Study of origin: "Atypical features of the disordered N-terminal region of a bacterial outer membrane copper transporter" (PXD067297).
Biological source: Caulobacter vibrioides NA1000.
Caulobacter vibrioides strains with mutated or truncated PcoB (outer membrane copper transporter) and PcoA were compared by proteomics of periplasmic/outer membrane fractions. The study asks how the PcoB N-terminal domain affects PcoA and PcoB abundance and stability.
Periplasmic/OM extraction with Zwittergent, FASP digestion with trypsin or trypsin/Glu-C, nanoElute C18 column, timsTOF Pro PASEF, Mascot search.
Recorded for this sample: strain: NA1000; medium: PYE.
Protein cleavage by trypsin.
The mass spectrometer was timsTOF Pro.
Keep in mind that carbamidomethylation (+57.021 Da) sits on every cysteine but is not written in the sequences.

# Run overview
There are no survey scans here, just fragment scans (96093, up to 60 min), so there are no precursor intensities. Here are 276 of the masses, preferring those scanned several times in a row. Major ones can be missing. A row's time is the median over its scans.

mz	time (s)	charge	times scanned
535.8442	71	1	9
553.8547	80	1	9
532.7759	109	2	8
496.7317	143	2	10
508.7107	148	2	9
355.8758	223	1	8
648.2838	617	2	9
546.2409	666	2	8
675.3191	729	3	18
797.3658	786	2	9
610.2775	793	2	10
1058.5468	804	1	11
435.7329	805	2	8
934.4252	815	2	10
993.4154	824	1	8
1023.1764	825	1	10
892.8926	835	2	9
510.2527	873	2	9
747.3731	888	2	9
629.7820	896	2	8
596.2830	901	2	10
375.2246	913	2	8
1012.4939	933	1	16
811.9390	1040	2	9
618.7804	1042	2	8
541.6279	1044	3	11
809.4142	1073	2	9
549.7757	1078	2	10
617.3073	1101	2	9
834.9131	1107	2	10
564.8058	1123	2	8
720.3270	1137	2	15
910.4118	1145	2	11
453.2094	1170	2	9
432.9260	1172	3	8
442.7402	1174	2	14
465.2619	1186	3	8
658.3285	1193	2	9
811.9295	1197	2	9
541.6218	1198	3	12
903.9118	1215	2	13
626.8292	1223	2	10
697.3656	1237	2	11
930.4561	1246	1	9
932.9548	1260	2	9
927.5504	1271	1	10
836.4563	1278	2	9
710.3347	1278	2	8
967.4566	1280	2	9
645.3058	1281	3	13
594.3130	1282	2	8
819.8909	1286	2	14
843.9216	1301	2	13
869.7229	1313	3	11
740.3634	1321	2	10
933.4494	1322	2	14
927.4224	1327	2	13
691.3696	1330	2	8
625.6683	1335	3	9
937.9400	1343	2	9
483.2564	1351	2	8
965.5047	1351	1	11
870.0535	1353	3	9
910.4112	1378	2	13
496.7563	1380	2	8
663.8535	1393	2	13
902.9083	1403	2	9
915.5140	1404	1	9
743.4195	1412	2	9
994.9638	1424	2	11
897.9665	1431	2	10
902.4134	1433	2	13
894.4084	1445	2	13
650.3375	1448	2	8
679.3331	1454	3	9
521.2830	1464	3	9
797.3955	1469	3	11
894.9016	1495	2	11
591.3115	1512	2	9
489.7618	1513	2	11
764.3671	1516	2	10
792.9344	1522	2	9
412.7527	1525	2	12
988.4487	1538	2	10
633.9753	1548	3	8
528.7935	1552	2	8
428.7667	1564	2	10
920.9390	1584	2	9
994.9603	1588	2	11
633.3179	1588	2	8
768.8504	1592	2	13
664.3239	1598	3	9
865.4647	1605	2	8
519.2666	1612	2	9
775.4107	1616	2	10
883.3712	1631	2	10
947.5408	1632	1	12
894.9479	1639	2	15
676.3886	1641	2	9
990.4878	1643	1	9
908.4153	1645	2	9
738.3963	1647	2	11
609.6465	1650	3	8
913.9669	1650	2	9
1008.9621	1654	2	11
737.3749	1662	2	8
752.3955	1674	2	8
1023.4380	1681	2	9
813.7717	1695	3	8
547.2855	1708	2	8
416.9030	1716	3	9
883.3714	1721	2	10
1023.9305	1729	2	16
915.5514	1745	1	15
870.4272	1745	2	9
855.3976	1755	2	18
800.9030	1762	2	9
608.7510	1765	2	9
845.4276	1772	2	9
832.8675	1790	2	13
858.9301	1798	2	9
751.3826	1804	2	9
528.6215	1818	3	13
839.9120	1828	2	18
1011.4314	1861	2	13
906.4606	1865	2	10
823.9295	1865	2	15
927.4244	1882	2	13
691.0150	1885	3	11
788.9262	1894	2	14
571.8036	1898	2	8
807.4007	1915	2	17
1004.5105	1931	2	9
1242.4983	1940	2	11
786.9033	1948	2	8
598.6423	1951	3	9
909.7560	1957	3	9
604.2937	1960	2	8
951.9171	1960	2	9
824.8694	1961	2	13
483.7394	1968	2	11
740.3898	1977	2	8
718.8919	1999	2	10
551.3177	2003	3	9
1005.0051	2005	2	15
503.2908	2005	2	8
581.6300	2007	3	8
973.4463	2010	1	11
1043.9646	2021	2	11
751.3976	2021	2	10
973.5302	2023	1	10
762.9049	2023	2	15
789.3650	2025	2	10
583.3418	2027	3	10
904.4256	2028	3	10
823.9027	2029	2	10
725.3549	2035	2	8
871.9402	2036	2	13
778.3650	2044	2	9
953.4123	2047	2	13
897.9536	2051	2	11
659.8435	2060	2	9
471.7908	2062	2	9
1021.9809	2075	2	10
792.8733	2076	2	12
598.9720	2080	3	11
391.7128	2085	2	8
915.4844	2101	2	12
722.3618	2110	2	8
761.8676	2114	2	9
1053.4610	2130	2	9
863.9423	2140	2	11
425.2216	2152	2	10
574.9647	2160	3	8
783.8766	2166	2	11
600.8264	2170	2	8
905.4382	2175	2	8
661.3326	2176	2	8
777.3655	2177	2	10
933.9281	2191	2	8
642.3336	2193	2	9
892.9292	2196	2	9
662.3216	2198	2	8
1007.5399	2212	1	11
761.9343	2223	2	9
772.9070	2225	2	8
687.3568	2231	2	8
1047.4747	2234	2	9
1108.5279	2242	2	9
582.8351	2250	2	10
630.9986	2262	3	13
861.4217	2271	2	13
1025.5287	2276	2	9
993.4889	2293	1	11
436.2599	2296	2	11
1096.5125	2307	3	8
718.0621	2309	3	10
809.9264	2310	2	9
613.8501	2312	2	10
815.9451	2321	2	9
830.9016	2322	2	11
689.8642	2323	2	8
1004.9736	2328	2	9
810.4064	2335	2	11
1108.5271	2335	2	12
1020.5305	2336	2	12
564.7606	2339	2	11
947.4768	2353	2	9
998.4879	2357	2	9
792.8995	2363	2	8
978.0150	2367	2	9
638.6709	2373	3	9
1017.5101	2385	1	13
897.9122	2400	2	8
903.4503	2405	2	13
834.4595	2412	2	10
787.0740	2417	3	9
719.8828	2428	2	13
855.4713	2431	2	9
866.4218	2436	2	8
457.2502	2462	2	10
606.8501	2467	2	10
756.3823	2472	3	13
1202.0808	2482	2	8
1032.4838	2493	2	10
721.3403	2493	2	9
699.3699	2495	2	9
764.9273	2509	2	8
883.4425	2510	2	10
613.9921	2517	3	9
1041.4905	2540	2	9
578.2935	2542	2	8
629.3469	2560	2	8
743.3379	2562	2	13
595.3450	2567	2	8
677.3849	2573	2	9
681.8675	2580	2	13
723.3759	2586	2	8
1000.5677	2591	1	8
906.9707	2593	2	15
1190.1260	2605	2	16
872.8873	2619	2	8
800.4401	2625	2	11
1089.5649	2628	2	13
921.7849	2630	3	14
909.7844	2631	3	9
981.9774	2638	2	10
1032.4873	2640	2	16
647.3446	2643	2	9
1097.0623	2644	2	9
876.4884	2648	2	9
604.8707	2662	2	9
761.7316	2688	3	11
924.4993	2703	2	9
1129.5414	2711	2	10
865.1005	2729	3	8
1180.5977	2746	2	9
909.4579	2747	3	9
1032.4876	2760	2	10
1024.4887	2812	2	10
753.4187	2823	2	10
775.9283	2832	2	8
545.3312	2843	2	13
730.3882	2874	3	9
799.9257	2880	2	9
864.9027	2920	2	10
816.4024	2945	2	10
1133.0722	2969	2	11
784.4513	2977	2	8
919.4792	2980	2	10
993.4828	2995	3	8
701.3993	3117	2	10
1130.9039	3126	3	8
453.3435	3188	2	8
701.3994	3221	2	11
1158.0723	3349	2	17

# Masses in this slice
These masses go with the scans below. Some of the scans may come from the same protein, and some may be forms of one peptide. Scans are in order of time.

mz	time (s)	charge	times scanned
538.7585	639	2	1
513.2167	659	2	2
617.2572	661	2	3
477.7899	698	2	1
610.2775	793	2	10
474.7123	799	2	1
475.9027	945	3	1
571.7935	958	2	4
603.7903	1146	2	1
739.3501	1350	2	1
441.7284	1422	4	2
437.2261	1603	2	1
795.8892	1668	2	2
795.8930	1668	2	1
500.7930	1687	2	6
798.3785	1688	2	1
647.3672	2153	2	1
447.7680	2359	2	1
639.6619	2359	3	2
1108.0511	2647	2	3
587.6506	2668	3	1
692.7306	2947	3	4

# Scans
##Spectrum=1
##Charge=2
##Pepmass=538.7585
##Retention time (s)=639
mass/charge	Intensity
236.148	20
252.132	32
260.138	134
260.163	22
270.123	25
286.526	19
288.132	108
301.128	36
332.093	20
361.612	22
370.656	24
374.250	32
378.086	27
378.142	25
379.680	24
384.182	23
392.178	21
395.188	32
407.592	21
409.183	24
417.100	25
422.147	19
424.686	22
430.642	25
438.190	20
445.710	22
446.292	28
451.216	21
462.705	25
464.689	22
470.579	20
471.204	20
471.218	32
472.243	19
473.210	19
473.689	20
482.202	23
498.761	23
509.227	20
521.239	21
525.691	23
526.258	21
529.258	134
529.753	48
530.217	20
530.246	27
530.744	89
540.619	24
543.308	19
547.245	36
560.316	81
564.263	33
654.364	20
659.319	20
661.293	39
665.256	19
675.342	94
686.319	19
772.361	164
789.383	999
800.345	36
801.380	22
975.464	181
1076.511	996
Peak annotations:
m/z 789.383: y7
m/z 1076.511: precursor
m/z 975.464: y8
m/z 772.361: y7-NH3
m/z 260.138: a2
m/z 288.132: b2
m/z 675.342: y6
m/z 560.316: y5
m/z 529.753: precursor-H2O^2
m/z 301.128: int(WN)
m/z 374.250: y3
m/z 530.246: precursor-NH3^2
m/z 270.123: b2-H2O
Best hit: TWNDDAARK
Reliability: 99%
Alternative assignments: n/a
Source protein: Thioredoxin (CCNA_00109, A0A0H3C5Z7)

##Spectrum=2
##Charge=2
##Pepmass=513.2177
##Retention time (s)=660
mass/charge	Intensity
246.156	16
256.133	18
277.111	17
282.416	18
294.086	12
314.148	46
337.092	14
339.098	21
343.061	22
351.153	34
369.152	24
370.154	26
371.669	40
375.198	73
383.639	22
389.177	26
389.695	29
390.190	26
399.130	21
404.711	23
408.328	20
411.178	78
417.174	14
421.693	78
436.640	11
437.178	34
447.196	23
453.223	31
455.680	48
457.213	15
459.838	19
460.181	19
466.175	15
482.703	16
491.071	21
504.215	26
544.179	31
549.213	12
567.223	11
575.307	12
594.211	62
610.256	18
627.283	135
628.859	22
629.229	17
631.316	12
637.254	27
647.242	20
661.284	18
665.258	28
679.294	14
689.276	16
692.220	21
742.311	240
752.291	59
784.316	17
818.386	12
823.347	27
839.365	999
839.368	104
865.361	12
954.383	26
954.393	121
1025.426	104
Peak annotations:
m/z 839.365: y7
m/z 742.311: y6
m/z 627.283: y5
m/z 954.393: y8
m/z 1025.426: precursor
m/z 411.178: y7-H2O^2
m/z 375.198: y3
m/z 594.211: int(PDDHE)
m/z 314.148: y5^2
m/z 504.215: precursor-H2O^2
m/z 610.256: y5-NH3
m/z 246.156: y2
Best hit: ADPDDHEAR
Reliability: 99%
Alternative assignments: n/a
Source protein: Thioredoxin (CCNA_00109, A0A0H3C5Z7)

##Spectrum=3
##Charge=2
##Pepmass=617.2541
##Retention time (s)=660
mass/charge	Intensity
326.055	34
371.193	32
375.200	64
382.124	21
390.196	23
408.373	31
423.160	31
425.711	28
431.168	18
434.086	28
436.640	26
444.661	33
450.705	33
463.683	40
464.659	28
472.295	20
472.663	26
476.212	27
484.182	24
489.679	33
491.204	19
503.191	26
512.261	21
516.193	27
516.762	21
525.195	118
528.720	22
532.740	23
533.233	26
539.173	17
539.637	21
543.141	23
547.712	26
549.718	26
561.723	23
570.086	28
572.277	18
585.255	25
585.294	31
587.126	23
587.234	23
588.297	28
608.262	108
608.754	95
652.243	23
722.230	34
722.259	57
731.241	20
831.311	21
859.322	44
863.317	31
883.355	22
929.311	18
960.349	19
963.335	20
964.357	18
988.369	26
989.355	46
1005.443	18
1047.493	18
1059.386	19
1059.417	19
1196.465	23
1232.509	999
Peak annotations:
m/z 525.195: y9^2
m/z 608.262: precursor-H2O^2
m/z 608.754: precursor-NH3^2
m/z 375.200: y3
m/z 722.259: b7
m/z 859.322: b8
m/z 489.679: y8^2
m/z 371.193: b4
m/z 423.160: y7-H2O^2
m/z 863.317: y7
m/z 516.193: y9-H2O^2
m/z 988.369: b9
m/z 512.261: y4
m/z 960.349: y8-H2O
m/z 1059.386: b10
Best hit: LAADPDDHEAR, carrying an aluminium ion in place of three protons (+23.958 Da) at an undetermined site
Reliability: 90%
Alternative assignments: n/a
Source protein: Thioredoxin (CCNA_00109, A0A0H3C5Z7)

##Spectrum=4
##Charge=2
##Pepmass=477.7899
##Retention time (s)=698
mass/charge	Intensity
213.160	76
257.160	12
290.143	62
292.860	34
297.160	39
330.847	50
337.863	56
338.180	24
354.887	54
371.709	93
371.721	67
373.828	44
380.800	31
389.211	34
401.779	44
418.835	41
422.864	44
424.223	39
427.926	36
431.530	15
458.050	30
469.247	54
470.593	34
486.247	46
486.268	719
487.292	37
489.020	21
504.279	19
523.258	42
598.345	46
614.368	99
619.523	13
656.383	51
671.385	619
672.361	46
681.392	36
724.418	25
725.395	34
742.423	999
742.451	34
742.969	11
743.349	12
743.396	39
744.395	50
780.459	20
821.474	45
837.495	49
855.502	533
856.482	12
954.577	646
Peak annotations:
m/z 742.423: y7
m/z 486.268: y4
m/z 954.577: precursor
m/z 671.385: y6
m/z 855.502: y8
m/z 614.368: y5
m/z 371.709: y7^2
m/z 213.160: b2
m/z 290.143: y2
m/z 469.247: y4-NH3
m/z 837.495: y8-H2O
m/z 725.395: y7-NH3
m/z 389.211: y3
m/z 724.418: y7-H2O
m/z 780.459: b8
m/z 257.160: int(AGK)
Best hit: VLAGKPVDR
Reliability: 99%
Alternative assignments: n/a
Source protein: Protein NO VEIN C-terminal domain-containing protein (CCNA_01081, A0A0H3C6F8)

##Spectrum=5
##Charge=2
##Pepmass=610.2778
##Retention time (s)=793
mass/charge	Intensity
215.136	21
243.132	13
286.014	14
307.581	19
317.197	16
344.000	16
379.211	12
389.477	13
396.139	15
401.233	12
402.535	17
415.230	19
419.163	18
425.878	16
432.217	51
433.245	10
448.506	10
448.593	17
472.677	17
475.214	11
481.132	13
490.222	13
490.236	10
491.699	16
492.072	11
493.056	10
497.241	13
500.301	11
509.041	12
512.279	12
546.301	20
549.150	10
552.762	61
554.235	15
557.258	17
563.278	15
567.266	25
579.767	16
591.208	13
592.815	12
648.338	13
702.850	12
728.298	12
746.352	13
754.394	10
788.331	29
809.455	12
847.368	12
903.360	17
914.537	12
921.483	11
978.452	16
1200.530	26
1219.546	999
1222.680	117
Peak annotations:
m/z 1219.546: precursor
m/z 552.762: y9^2
m/z 432.217: y4
m/z 788.331: b6
m/z 903.360: b7
m/z 317.197: y3
m/z 847.368: y7
Best hit: DRTWNDDAAR
Reliability: 90%
Alternative assignments: n/a
Source protein: Thioredoxin (CCNA_00109, A0A0H3C5Z7)

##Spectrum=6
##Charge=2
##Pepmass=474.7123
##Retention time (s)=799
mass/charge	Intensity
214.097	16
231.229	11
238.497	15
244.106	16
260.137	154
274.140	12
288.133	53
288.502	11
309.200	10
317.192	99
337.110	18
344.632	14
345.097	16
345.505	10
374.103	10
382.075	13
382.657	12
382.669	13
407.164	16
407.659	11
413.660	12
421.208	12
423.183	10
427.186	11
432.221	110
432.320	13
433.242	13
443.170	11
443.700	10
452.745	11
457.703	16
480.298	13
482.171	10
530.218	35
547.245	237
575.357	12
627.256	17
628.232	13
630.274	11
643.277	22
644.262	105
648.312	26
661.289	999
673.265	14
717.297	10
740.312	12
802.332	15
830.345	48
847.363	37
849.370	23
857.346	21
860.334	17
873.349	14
Compared with scan 1, this peptide measures about 128.09 Da lighter. The peaks in common include scan 1's b2. Moved by the same mass: that scan's y5 to 432.221 (y4 here), y6 to 547.245 (y5 here), y7 to 661.289 (y6 here), y8 to 847.363 (y7 here).
Peak annotations:
m/z 661.289: y6
m/z 547.245: y5
m/z 260.137: a2
m/z 432.221: y4
m/z 644.262: y6-NH3
m/z 317.192: y3
m/z 288.133: b2
m/z 830.345: y7-NH3
m/z 847.363: y7
m/z 530.218: y5-NH3
m/z 643.277: y6-H2O
Best hit: TWNDDAAR
Reliability: 99%
Alternative assignments: n/a
Source protein: Thioredoxin (CCNA_00109, A0A0H3C5Z7)

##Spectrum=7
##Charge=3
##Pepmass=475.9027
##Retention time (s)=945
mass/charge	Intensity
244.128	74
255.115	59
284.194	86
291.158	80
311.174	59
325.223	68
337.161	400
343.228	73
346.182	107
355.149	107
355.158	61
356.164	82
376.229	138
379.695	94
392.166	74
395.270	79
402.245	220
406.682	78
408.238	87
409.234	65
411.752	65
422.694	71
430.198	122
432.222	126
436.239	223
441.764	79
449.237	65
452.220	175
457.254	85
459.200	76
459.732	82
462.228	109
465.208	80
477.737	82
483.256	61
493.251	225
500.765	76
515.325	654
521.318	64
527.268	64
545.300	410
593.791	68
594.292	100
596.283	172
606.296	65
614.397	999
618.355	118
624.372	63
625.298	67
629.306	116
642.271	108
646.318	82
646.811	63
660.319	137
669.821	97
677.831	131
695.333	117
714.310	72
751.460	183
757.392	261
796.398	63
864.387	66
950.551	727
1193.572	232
Peak annotations:
m/z 545.300: y5
m/z 757.392: y7
m/z 452.220: y13^3
m/z 660.319: y6
m/z 677.831: y13^2
m/z 432.222: y4
m/z 629.306: y12^2
m/z 594.292: y11^2 iso1
m/z 500.765: y9^2
m/z 593.791: y11^2
m/z 864.387: b9-NH3
m/z 527.268: y10-H2O^2
m/z 355.158: b4
Best hit: APADAKDPDLDAAR
Reliability: 99%
Alternative assignments: n/a
Source protein: Thioredoxin (CCNA_00109, A0A0H3C5Z7)

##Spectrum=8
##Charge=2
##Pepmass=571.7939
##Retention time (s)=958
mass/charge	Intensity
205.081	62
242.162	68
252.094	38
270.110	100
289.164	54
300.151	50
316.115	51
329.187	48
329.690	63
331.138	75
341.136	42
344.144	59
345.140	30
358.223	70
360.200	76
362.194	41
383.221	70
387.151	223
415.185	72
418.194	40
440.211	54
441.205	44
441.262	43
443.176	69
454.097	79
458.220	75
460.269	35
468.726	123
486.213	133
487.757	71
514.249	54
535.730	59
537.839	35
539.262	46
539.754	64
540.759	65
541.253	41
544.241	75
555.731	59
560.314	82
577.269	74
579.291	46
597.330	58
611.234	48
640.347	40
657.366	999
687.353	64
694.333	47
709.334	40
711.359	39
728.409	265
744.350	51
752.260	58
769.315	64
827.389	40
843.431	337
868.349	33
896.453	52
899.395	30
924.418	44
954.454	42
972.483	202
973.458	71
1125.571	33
Peak annotations:
m/z 657.366: y6
m/z 843.431: y8
m/z 728.409: y7
m/z 972.483: y9
m/z 486.213: b5
m/z 560.314: y5
m/z 360.200: y3
m/z 415.185: b4
m/z 344.144: int(VED)
m/z 289.164: y2
m/z 316.115: int(EDA)
m/z 300.151: b3
m/z 329.187: y6^2
m/z 954.454: y9-H2O
m/z 640.347: y6-NH3
Best hit: AVEDAPTVANR
Reliability: 99%
Alternative assignments: n/a
Source protein: Integral membrane protein (CCNA_00516, A0A0H3C5M9)

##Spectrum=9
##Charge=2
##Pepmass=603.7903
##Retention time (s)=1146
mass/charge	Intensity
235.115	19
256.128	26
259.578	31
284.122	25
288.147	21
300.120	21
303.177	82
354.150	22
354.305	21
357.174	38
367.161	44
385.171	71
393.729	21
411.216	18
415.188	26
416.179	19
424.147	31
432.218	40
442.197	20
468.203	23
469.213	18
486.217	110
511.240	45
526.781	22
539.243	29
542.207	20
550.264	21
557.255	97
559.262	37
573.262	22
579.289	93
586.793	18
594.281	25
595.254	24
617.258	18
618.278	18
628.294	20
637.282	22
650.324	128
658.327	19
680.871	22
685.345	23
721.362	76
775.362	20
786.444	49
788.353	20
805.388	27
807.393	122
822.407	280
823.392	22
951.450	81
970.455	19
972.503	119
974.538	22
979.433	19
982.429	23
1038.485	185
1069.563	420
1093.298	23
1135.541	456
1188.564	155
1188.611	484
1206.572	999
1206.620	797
Peak annotations:
m/z 1206.572: precursor
m/z 1135.541: y10
m/z 822.407: y7
m/z 1038.485: y9
m/z 650.324: y5
m/z 486.217: b5
m/z 557.255: b6
m/z 579.289: y4
m/z 303.177: y2
m/z 951.450: y8
m/z 721.362: y6
m/z 385.171: b4
m/z 367.161: b4-H2O
m/z 432.218: y3
m/z 357.174: a4
m/z 559.262: y10-H2O^2
m/z 539.243: b6-H2O
m/z 805.388: y7-NH3
m/z 415.188: y3-NH3
m/z 256.128: b3
m/z 468.203: b5-H2O
m/z 775.362: b8
m/z 628.294: b7
Best hit: APSETAAFEQR
Reliability: 99%
Alternative assignments: n/a
Source protein: Thioredoxin (CCNA_00109, A0A0H3C5Z7)

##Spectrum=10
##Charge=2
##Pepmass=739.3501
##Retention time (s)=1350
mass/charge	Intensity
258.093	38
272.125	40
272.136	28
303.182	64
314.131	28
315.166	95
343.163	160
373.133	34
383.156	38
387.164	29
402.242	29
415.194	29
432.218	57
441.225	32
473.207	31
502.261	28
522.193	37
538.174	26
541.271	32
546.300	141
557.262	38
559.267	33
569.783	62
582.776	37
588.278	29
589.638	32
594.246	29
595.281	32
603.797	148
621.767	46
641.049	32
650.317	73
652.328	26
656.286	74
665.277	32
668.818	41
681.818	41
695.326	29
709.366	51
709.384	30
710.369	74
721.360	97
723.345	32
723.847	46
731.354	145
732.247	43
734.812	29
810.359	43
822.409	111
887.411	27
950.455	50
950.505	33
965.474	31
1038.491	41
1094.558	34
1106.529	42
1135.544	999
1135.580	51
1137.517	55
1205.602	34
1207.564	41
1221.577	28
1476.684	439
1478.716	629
Relative to scan 9, this peptide measures about 271.12 Da heavier. Recurring here: that scan's y2, y3, y5, y6, y7, y9 and y10. Moved by the same mass: scan 9's b4 to 656.286 (b7 here).
Peak annotations:
m/z 1135.544: y10
m/z 343.163: b4
m/z 603.797: y11^2
m/z 822.409: y7
m/z 721.360: y6
m/z 315.166: a4
m/z 656.286: b7
m/z 650.317: y5
m/z 303.182: y2
m/z 432.218: y3
m/z 810.359: b9-H2O
m/z 1038.491: y9
m/z 272.125: b3
m/z 557.262: int(PSETAA)
m/z 559.267: y10-H2O^2
m/z 595.281: y11-NH3^2
m/z 415.194: y3-NH3
m/z 695.326: y13-NH3^2
Best hit: AAEAPSETAAFEQR
Reliability: 99%
Alternative assignments: n/a
Source protein: Thioredoxin (CCNA_00109, A0A0H3C5Z7)

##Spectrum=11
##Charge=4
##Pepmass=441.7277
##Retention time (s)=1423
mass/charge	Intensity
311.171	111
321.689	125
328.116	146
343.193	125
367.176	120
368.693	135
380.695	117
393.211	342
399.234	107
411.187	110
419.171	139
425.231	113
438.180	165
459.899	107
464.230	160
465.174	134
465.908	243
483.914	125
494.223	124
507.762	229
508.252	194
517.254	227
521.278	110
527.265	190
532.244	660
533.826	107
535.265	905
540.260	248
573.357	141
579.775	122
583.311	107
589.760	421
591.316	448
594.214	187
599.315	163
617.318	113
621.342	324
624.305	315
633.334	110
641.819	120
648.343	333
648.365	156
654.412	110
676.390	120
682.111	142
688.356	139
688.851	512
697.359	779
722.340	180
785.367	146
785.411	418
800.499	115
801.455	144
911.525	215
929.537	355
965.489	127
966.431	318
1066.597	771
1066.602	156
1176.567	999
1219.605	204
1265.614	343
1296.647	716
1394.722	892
Peak annotations:
m/z 697.359: y12^2
m/z 1296.647: y11
m/z 688.851: y12-NH3^2
m/z 591.316: y10^2
m/z 929.537: y8
m/z 911.525: y8-H2O
m/z 527.265: y14^3
m/z 594.214: int(PDDHE)
m/z 1066.602: y9
m/z 328.116: int(DPD)
m/z 573.357: y5
m/z 688.356: y12-H2O^2
m/z 465.174: int(PDDH)
m/z 800.499: y7
m/z 399.234: int(RLE)
Best hit: LAADPDDHEARLELAK
Reliability: 99%
Alternative assignments: n/a
Source protein: Thioredoxin (CCNA_00109, A0A0H3C5Z7)

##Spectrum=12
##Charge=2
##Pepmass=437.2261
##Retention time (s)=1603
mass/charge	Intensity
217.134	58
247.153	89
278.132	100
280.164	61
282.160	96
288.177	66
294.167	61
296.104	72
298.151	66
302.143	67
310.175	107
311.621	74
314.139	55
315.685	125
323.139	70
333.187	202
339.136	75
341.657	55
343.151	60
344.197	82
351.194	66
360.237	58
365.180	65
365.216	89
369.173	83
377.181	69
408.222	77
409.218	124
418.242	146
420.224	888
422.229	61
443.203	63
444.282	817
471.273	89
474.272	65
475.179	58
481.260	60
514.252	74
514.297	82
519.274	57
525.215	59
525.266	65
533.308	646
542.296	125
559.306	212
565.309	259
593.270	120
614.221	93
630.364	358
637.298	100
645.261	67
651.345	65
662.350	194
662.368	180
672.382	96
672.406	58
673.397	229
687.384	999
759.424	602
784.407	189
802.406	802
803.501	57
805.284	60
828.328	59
Peak annotations:
m/z 687.384: y6
m/z 420.224: y3
m/z 802.406: y7
m/z 533.308: y4
m/z 630.364: y5
m/z 333.187: y2
m/z 784.407: y7-H2O
m/z 315.685: y5^2
m/z 344.197: y6^2
m/z 323.139: b4-H2O
Best hit: ADGPISWK
Reliability: 99%
Alternative assignments: n/a
Source protein: Protein NO VEIN C-terminal domain-containing protein (CCNA_01081, A0A0H3C6F8)

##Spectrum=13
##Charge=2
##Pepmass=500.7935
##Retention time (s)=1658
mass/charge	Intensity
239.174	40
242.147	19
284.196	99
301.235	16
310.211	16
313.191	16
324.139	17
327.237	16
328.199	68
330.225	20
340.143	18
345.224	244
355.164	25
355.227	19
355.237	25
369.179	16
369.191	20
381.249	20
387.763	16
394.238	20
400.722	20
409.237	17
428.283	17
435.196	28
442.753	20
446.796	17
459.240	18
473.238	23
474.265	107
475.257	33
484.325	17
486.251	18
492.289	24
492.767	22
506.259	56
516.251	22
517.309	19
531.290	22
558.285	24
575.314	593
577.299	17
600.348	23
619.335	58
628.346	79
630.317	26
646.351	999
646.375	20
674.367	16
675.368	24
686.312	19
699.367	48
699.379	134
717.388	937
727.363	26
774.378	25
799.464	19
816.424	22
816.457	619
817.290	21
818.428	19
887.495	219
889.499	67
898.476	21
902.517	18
Peak annotations:
m/z 646.351: y6
m/z 717.388: y7
m/z 816.457: y8
m/z 575.314: y5
m/z 345.224: y3
m/z 887.495: y9
m/z 699.379: y7-H2O
m/z 474.265: y4
m/z 284.196: b3
m/z 628.346: y6-H2O
m/z 328.199: y3-NH3
m/z 355.237: b4
m/z 558.285: y5-NH3
m/z 242.147: int(AVA)
m/z 327.237: a4
Best hit: LAVAATELGR
Reliability: 99%
Alternative assignments: n/a
Source protein: Integral membrane protein (CCNA_00516, A0A0H3C5M9)

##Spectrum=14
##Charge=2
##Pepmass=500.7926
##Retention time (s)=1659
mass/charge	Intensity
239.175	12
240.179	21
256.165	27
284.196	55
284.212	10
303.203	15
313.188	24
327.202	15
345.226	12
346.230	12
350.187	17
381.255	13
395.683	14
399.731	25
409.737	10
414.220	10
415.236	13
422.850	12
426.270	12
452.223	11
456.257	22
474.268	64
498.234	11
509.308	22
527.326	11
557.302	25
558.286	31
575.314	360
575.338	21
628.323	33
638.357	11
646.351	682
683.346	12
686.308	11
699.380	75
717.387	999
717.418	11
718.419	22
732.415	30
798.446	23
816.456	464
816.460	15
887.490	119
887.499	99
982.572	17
The same precursor as scan 13 and at about the same time. The peaks in common include scan 13's b3, y3, y4, y5, y6, y7, y8 and y9.
Peak annotations:
m/z 717.387: y7
m/z 646.351: y6
m/z 816.456: y8
m/z 575.314: y5
m/z 887.499: y9
m/z 699.380: y7-H2O
m/z 474.268: y4
m/z 284.196: b3
m/z 558.286: y5-NH3
m/z 557.302: y5-H2O
m/z 399.731: y8-H2O^2
m/z 313.188: int(AVAA)
m/z 798.446: y8-H2O
m/z 456.257: y4-H2O
m/z 509.308: b6-H2O
m/z 426.270: b5
m/z 345.226: y3
Best hit: LAVAATELGR
Reliability: 99%
Alternative assignments: n/a
Source protein: Integral membrane protein (CCNA_00516, A0A0H3C5M9)

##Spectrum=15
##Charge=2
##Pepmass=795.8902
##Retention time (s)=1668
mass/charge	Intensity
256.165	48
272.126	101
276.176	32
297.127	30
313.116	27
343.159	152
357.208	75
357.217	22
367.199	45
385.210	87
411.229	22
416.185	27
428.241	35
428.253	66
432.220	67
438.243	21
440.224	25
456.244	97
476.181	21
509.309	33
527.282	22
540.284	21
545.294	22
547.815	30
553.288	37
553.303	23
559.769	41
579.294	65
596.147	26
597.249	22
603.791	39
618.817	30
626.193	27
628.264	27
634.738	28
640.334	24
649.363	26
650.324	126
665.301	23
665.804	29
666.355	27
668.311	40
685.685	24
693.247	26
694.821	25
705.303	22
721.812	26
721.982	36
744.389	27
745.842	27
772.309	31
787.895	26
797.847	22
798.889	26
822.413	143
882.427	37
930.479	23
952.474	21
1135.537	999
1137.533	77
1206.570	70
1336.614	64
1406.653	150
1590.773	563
Against scan 10, this peptide measures about 113.08 Da heavier. Recurring here: that scan's y3, y5, y7, y10 and y11^2. Shifted by that mass: scan 10's b3 to 385.210 (b4 here), b4 to 456.244 (b5 here).
Peak annotations:
m/z 1135.537: y10
m/z 1590.773: precursor
m/z 343.159: int(AAEA)
m/z 1406.653: y13
m/z 822.413: y7
m/z 650.324: y5
m/z 272.126: int(AAE)
m/z 456.244: b5
m/z 385.210: b4
m/z 1206.570: y11
m/z 432.220: y3
m/z 428.253: a5
m/z 579.294: y4
m/z 256.165: b3
m/z 367.199: b4-H2O
m/z 559.769: y10-NH3^2
m/z 668.311: y12^2
m/z 603.791: y11^2
m/z 694.821: y13-H2O^2
m/z 640.334: b7
m/z 553.303: b6
m/z 438.243: b5-H2O
Best hit: LAAEAPSETAAFEQR
Reliability: 99%
Alternative assignments: n/a
Source protein: Thioredoxin (CCNA_00109, A0A0H3C5Z7)

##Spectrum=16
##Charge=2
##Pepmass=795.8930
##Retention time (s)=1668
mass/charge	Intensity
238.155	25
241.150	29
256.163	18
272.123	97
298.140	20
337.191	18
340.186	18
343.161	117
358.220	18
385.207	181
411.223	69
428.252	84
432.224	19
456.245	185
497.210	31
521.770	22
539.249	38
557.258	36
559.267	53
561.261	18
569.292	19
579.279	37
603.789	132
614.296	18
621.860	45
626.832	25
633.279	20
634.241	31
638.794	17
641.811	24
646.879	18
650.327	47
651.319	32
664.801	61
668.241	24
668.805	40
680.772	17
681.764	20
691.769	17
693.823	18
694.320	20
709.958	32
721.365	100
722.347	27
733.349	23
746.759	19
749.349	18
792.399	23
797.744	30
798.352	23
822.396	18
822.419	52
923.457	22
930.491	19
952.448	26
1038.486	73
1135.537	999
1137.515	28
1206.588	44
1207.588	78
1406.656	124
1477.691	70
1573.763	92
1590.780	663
The same precursor as scan 15 and at about the same time. Shared peaks include scan 15's b5, y3, y5, y7, y10, y11, y11^2 and y13.
Peak annotations:
m/z 1135.537: y10
m/z 1590.780: precursor
m/z 456.245: b5
m/z 385.207: b4
m/z 603.789: y11^2
m/z 1406.656: y13
m/z 343.161: int(AAEA)
m/z 721.365: y6
m/z 272.123: int(AAE)
m/z 428.252: a5
m/z 1038.486: y9
m/z 1477.691: y14
m/z 559.267: y10-H2O^2
m/z 822.419: y7
m/z 650.327: y5
m/z 1206.588: y11
m/z 579.279: y4
m/z 557.258: int(PSETAA)
m/z 238.155: b3-H2O
m/z 923.457: b10-H2O
m/z 298.140: int(EAP)
m/z 432.224: y3
m/z 256.163: b3
Best hit: LAAEAPSETAAFEQR
Reliability: 99%
Alternative assignments: n/a
Source protein: Thioredoxin (CCNA_00109, A0A0H3C5Z7)

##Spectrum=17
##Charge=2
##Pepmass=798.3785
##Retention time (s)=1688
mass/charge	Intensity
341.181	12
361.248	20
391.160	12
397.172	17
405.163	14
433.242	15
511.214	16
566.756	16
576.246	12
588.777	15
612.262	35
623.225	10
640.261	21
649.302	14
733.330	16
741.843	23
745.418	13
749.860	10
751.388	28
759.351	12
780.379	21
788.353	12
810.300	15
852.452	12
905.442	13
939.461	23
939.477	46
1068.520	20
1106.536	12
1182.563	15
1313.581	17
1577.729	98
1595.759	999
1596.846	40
Peak annotations: none made
Best hit: no confident match

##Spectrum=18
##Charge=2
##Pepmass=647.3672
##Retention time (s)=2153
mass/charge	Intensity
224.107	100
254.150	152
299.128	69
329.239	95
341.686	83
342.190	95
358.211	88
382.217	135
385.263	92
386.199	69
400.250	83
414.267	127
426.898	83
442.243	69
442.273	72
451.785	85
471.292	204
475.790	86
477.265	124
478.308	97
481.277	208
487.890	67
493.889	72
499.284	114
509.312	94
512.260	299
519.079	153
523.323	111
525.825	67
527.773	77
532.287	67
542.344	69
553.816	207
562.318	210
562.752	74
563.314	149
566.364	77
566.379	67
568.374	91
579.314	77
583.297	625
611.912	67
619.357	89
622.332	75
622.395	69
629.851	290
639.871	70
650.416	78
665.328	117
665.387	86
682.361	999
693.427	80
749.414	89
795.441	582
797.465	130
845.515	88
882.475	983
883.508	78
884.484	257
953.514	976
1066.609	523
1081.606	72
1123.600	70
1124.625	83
Peak annotations:
m/z 682.361: y6
m/z 882.475: y8
m/z 953.514: y9
m/z 583.297: y5
m/z 795.441: y7
m/z 1066.609: y10
m/z 512.260: y4
m/z 562.318: y11^2
m/z 481.277: b6-H2O
m/z 471.292: a6
m/z 477.265: y9^2
m/z 665.328: y6-NH3
m/z 499.284: b6
m/z 341.686: y6^2
m/z 693.427: b8-H2O
m/z 1123.600: y11
Best hit: GLGIASIVAHEAR
Reliability: 99%
Alternative assignments: n/a
Source protein: Protein NO VEIN C-terminal domain-containing protein (CCNA_01081, A0A0H3C6F8)

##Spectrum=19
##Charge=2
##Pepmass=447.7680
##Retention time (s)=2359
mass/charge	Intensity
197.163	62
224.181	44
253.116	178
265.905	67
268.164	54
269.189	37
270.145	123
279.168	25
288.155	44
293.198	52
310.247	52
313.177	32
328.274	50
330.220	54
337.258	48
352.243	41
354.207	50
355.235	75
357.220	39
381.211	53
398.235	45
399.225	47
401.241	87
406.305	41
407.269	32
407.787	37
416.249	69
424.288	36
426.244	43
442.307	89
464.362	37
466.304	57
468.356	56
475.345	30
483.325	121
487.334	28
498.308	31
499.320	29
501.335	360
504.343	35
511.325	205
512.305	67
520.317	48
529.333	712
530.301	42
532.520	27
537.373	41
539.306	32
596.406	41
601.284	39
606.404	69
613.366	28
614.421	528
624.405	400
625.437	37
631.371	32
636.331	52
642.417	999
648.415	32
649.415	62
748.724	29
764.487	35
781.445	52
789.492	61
Peak annotations:
m/z 642.417: b6
m/z 529.333: b5
m/z 614.421: a6
m/z 624.405: b6-H2O
m/z 501.335: a5
m/z 511.325: b5-H2O
m/z 253.116: y2
m/z 270.145: int(LSS-H2O)
m/z 401.241: int(LSSI)
m/z 416.249: b4
m/z 512.305: b5-NH3
m/z 789.492: b7
m/z 399.225: b4-NH3
m/z 398.235: b4-H2O
m/z 288.155: int(LSS)
Best hit: KLSSILFS
Reliability: 95%
Alternative assignments: n/a
Source protein: Thioredoxin (CCNA_00109, A0A0H3C5Z7)

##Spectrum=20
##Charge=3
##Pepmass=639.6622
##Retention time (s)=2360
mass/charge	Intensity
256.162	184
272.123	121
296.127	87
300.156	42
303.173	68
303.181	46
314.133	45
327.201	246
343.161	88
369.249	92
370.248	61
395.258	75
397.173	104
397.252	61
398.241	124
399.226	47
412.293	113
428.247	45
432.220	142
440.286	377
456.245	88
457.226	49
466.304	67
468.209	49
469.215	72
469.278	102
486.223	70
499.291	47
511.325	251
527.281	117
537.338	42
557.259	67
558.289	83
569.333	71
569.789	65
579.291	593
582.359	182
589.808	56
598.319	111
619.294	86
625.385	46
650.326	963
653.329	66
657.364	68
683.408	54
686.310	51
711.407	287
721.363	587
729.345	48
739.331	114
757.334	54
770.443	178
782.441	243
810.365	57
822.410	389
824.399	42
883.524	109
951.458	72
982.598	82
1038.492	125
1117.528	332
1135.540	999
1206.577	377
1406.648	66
Against scan 16, the neutral mass is about 326.19 Da heavier. Recurring here: that scan's y4, y5, y6, y7, y9, y10, y11 and y13. Shifted by that mass: scan 16's b3 to 582.359 (b7 here), b4 to 711.407 (b8 here), b5 to 782.441 (b9 here).
Peak annotations:
m/z 1135.540: y10
m/z 650.326: y5
m/z 579.291: y4
m/z 721.363: y6
m/z 822.410: y7
m/z 440.286: b5
m/z 1206.577: y11
m/z 1117.528: y10-H2O
m/z 711.407: b8
m/z 511.325: b6
m/z 327.201: b4
m/z 782.441: b9
m/z 256.162: b3
m/z 582.359: b7
m/z 432.220: y3
m/z 1038.492: y9
m/z 272.123: int(AAE)
m/z 412.293: a5
m/z 369.249: int(ALAL)
m/z 343.161: int(AAEA)
m/z 296.127: int(PSE-H2O)
m/z 951.458: y8
m/z 486.223: int(PSETA)
m/z 557.259: int(PSETAA)
m/z 1406.648: y13
m/z 683.408: a8
m/z 303.181: y2
m/z 314.133: int(PSE)
Best hit: AALALAAEAPSETAAFEQR
Reliability: 99%
Alternative assignments: n/a
Source protein: Thioredoxin (CCNA_00109, A0A0H3C5Z7)

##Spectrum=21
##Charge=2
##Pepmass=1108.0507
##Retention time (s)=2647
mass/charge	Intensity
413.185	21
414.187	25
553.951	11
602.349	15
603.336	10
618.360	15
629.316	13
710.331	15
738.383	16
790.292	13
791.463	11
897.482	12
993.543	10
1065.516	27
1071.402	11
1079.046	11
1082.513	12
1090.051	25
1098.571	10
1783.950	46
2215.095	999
Peak annotations: none made
Best hit: not identified

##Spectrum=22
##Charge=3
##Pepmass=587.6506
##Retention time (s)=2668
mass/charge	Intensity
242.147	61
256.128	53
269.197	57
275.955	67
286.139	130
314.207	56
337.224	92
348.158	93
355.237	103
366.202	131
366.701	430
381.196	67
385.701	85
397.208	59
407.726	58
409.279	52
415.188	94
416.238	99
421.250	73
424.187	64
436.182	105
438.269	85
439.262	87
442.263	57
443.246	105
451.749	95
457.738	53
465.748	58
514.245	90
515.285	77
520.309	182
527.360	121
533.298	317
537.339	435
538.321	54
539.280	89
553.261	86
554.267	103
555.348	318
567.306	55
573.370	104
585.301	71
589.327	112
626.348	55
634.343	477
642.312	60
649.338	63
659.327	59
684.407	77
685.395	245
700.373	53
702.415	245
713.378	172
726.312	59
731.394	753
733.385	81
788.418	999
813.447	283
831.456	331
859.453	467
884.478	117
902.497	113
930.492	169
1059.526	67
Peak annotations:
m/z 788.418: y8
m/z 731.394: y7
m/z 634.343: y6
m/z 859.453: y9
m/z 537.339: b5-H2O
m/z 831.456: b7
m/z 555.348: b5
m/z 533.298: y5
m/z 813.447: b7-H2O
m/z 685.395: b6-NH3
m/z 702.415: b6
m/z 713.378: y7-H2O
m/z 930.492: y10
m/z 366.202: y7^2
m/z 286.139: int(PTS)
m/z 884.478: b8-H2O
m/z 902.497: b8
m/z 355.237: b3
m/z 348.158: int(FEA)
m/z 337.224: b3-H2O
m/z 439.262: b4-NH3
m/z 385.701: y8-H2O^2
m/z 438.269: b4-H2O
m/z 515.285: y5-H2O
m/z 684.407: b6-H2O
m/z 1059.526: y11
m/z 242.147: b2
m/z 465.748: y10^2
m/z 314.207: int(LTV)
m/z 538.321: b5-NH3
m/z 256.128: int(GPT)
Best hit: QLLTVFEAAGPTSEVAK
Reliability: 99%
Alternative assignments: n/a
Source protein: Thioredoxin (CCNA_00109, A0A0H3C5Z7)

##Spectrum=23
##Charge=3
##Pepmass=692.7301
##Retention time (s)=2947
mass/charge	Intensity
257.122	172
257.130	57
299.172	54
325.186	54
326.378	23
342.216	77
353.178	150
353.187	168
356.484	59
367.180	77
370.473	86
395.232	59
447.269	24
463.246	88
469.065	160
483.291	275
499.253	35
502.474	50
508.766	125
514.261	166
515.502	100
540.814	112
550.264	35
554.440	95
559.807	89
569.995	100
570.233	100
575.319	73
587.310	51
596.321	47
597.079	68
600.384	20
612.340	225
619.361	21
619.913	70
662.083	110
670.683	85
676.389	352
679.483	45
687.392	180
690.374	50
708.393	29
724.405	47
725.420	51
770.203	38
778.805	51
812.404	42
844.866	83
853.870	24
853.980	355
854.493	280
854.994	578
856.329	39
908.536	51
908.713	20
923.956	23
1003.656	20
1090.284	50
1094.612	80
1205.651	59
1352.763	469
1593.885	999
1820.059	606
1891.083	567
Peak annotations:
m/z 1593.885: y14
m/z 1820.059: y16
m/z 1891.083: y17
m/z 853.980: y15^2
m/z 676.389: y12^2
m/z 483.291: b5
m/z 612.340: b6
m/z 257.122: b3
m/z 514.261: int(ELDR)
m/z 353.178: b4-NH3
m/z 540.814: y10^2
m/z 299.172: int(NAL)
m/z 725.420: b7
m/z 724.405: y13-NH3^2
m/z 708.393: b7-NH3
Best hit: ANALIELDRPAEALPLLEK
Reliability: 90%
Alternative assignments: n/a
Source protein: Integral membrane protein (CCNA_00516, A0A0H3C5M9)

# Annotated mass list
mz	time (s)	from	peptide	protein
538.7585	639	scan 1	TWNDDAARK	Thioredoxin (A0A0H3C5Z7)
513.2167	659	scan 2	ADPDDHEAR	Thioredoxin (A0A0H3C5Z7)
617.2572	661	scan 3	LAADPDDHEAR, carrying an aluminium ion in place of three protons (+23.958 Da) at an undetermined site	Thioredoxin (A0A0H3C5Z7)
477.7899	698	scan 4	VLAGKPVDR	Protein NO VEIN C-terminal domain-containing protein (A0A0H3C6F8)
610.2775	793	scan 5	DRTWNDDAAR	Thioredoxin (A0A0H3C5Z7)
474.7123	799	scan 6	TWNDDAAR	Thioredoxin (A0A0H3C5Z7)
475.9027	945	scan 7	APADAKDPDLDAAR	Thioredoxin (A0A0H3C5Z7)
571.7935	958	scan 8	AVEDAPTVANR	Integral membrane protein (A0A0H3C5M9)
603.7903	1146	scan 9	APSETAAFEQR	Thioredoxin (A0A0H3C5Z7)
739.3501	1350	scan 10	AAEAPSETAAFEQR	Thioredoxin (A0A0H3C5Z7)
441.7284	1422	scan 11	LAADPDDHEARLELAK	Thioredoxin (A0A0H3C5Z7)
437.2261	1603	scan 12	ADGPISWK	Protein NO VEIN C-terminal domain-containing protein (A0A0H3C6F8)
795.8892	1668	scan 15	LAAEAPSETAAFEQR	Thioredoxin (A0A0H3C5Z7)
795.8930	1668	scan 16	LAAEAPSETAAFEQR	Thioredoxin (A0A0H3C5Z7)
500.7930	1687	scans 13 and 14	LAVAATELGR	Integral membrane protein (A0A0H3C5M9)
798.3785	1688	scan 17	unlabelled	-
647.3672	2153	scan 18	GLGIASIVAHEAR	Protein NO VEIN C-terminal domain-containing protein (A0A0H3C6F8)
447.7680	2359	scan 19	KLSSILFS	Thioredoxin (A0A0H3C5Z7)
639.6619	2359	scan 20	AALALAAEAPSETAAFEQR	Thioredoxin (A0A0H3C5Z7)
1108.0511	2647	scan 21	unlabelled	-
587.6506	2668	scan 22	QLLTVFEAAGPTSEVAK	Thioredoxin (A0A0H3C5Z7)
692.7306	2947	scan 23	ANALIELDRPAEALPLLEK	Integral membrane protein (A0A0H3C5M9)

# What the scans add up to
- Scans 1, 2, 3, 5, 6, 7, 9, 10, 11, 15, 16, 19, 20 and 22: 13 peptides of Thioredoxin (CCNA_00109, A0A0H3C5Z7). These scans cover residues 190-238, 260-287 and 292-299 of its 299 residues.
- Scans 4, 12 and 18: 3 peptides of Protein NO VEIN C-terminal domain-containing protein (CCNA_01081, A0A0H3C6F8). These scans cover residues 29-37, 51-58 and 156-168 of its 259 residues.
- Scans 8, 13, 14 and 23: 3 peptides of Integral membrane protein (CCNA_00516, A0A0H3C5M9). These scans cover residues 85-95, 98-107 and 134-152 of its 249 residues.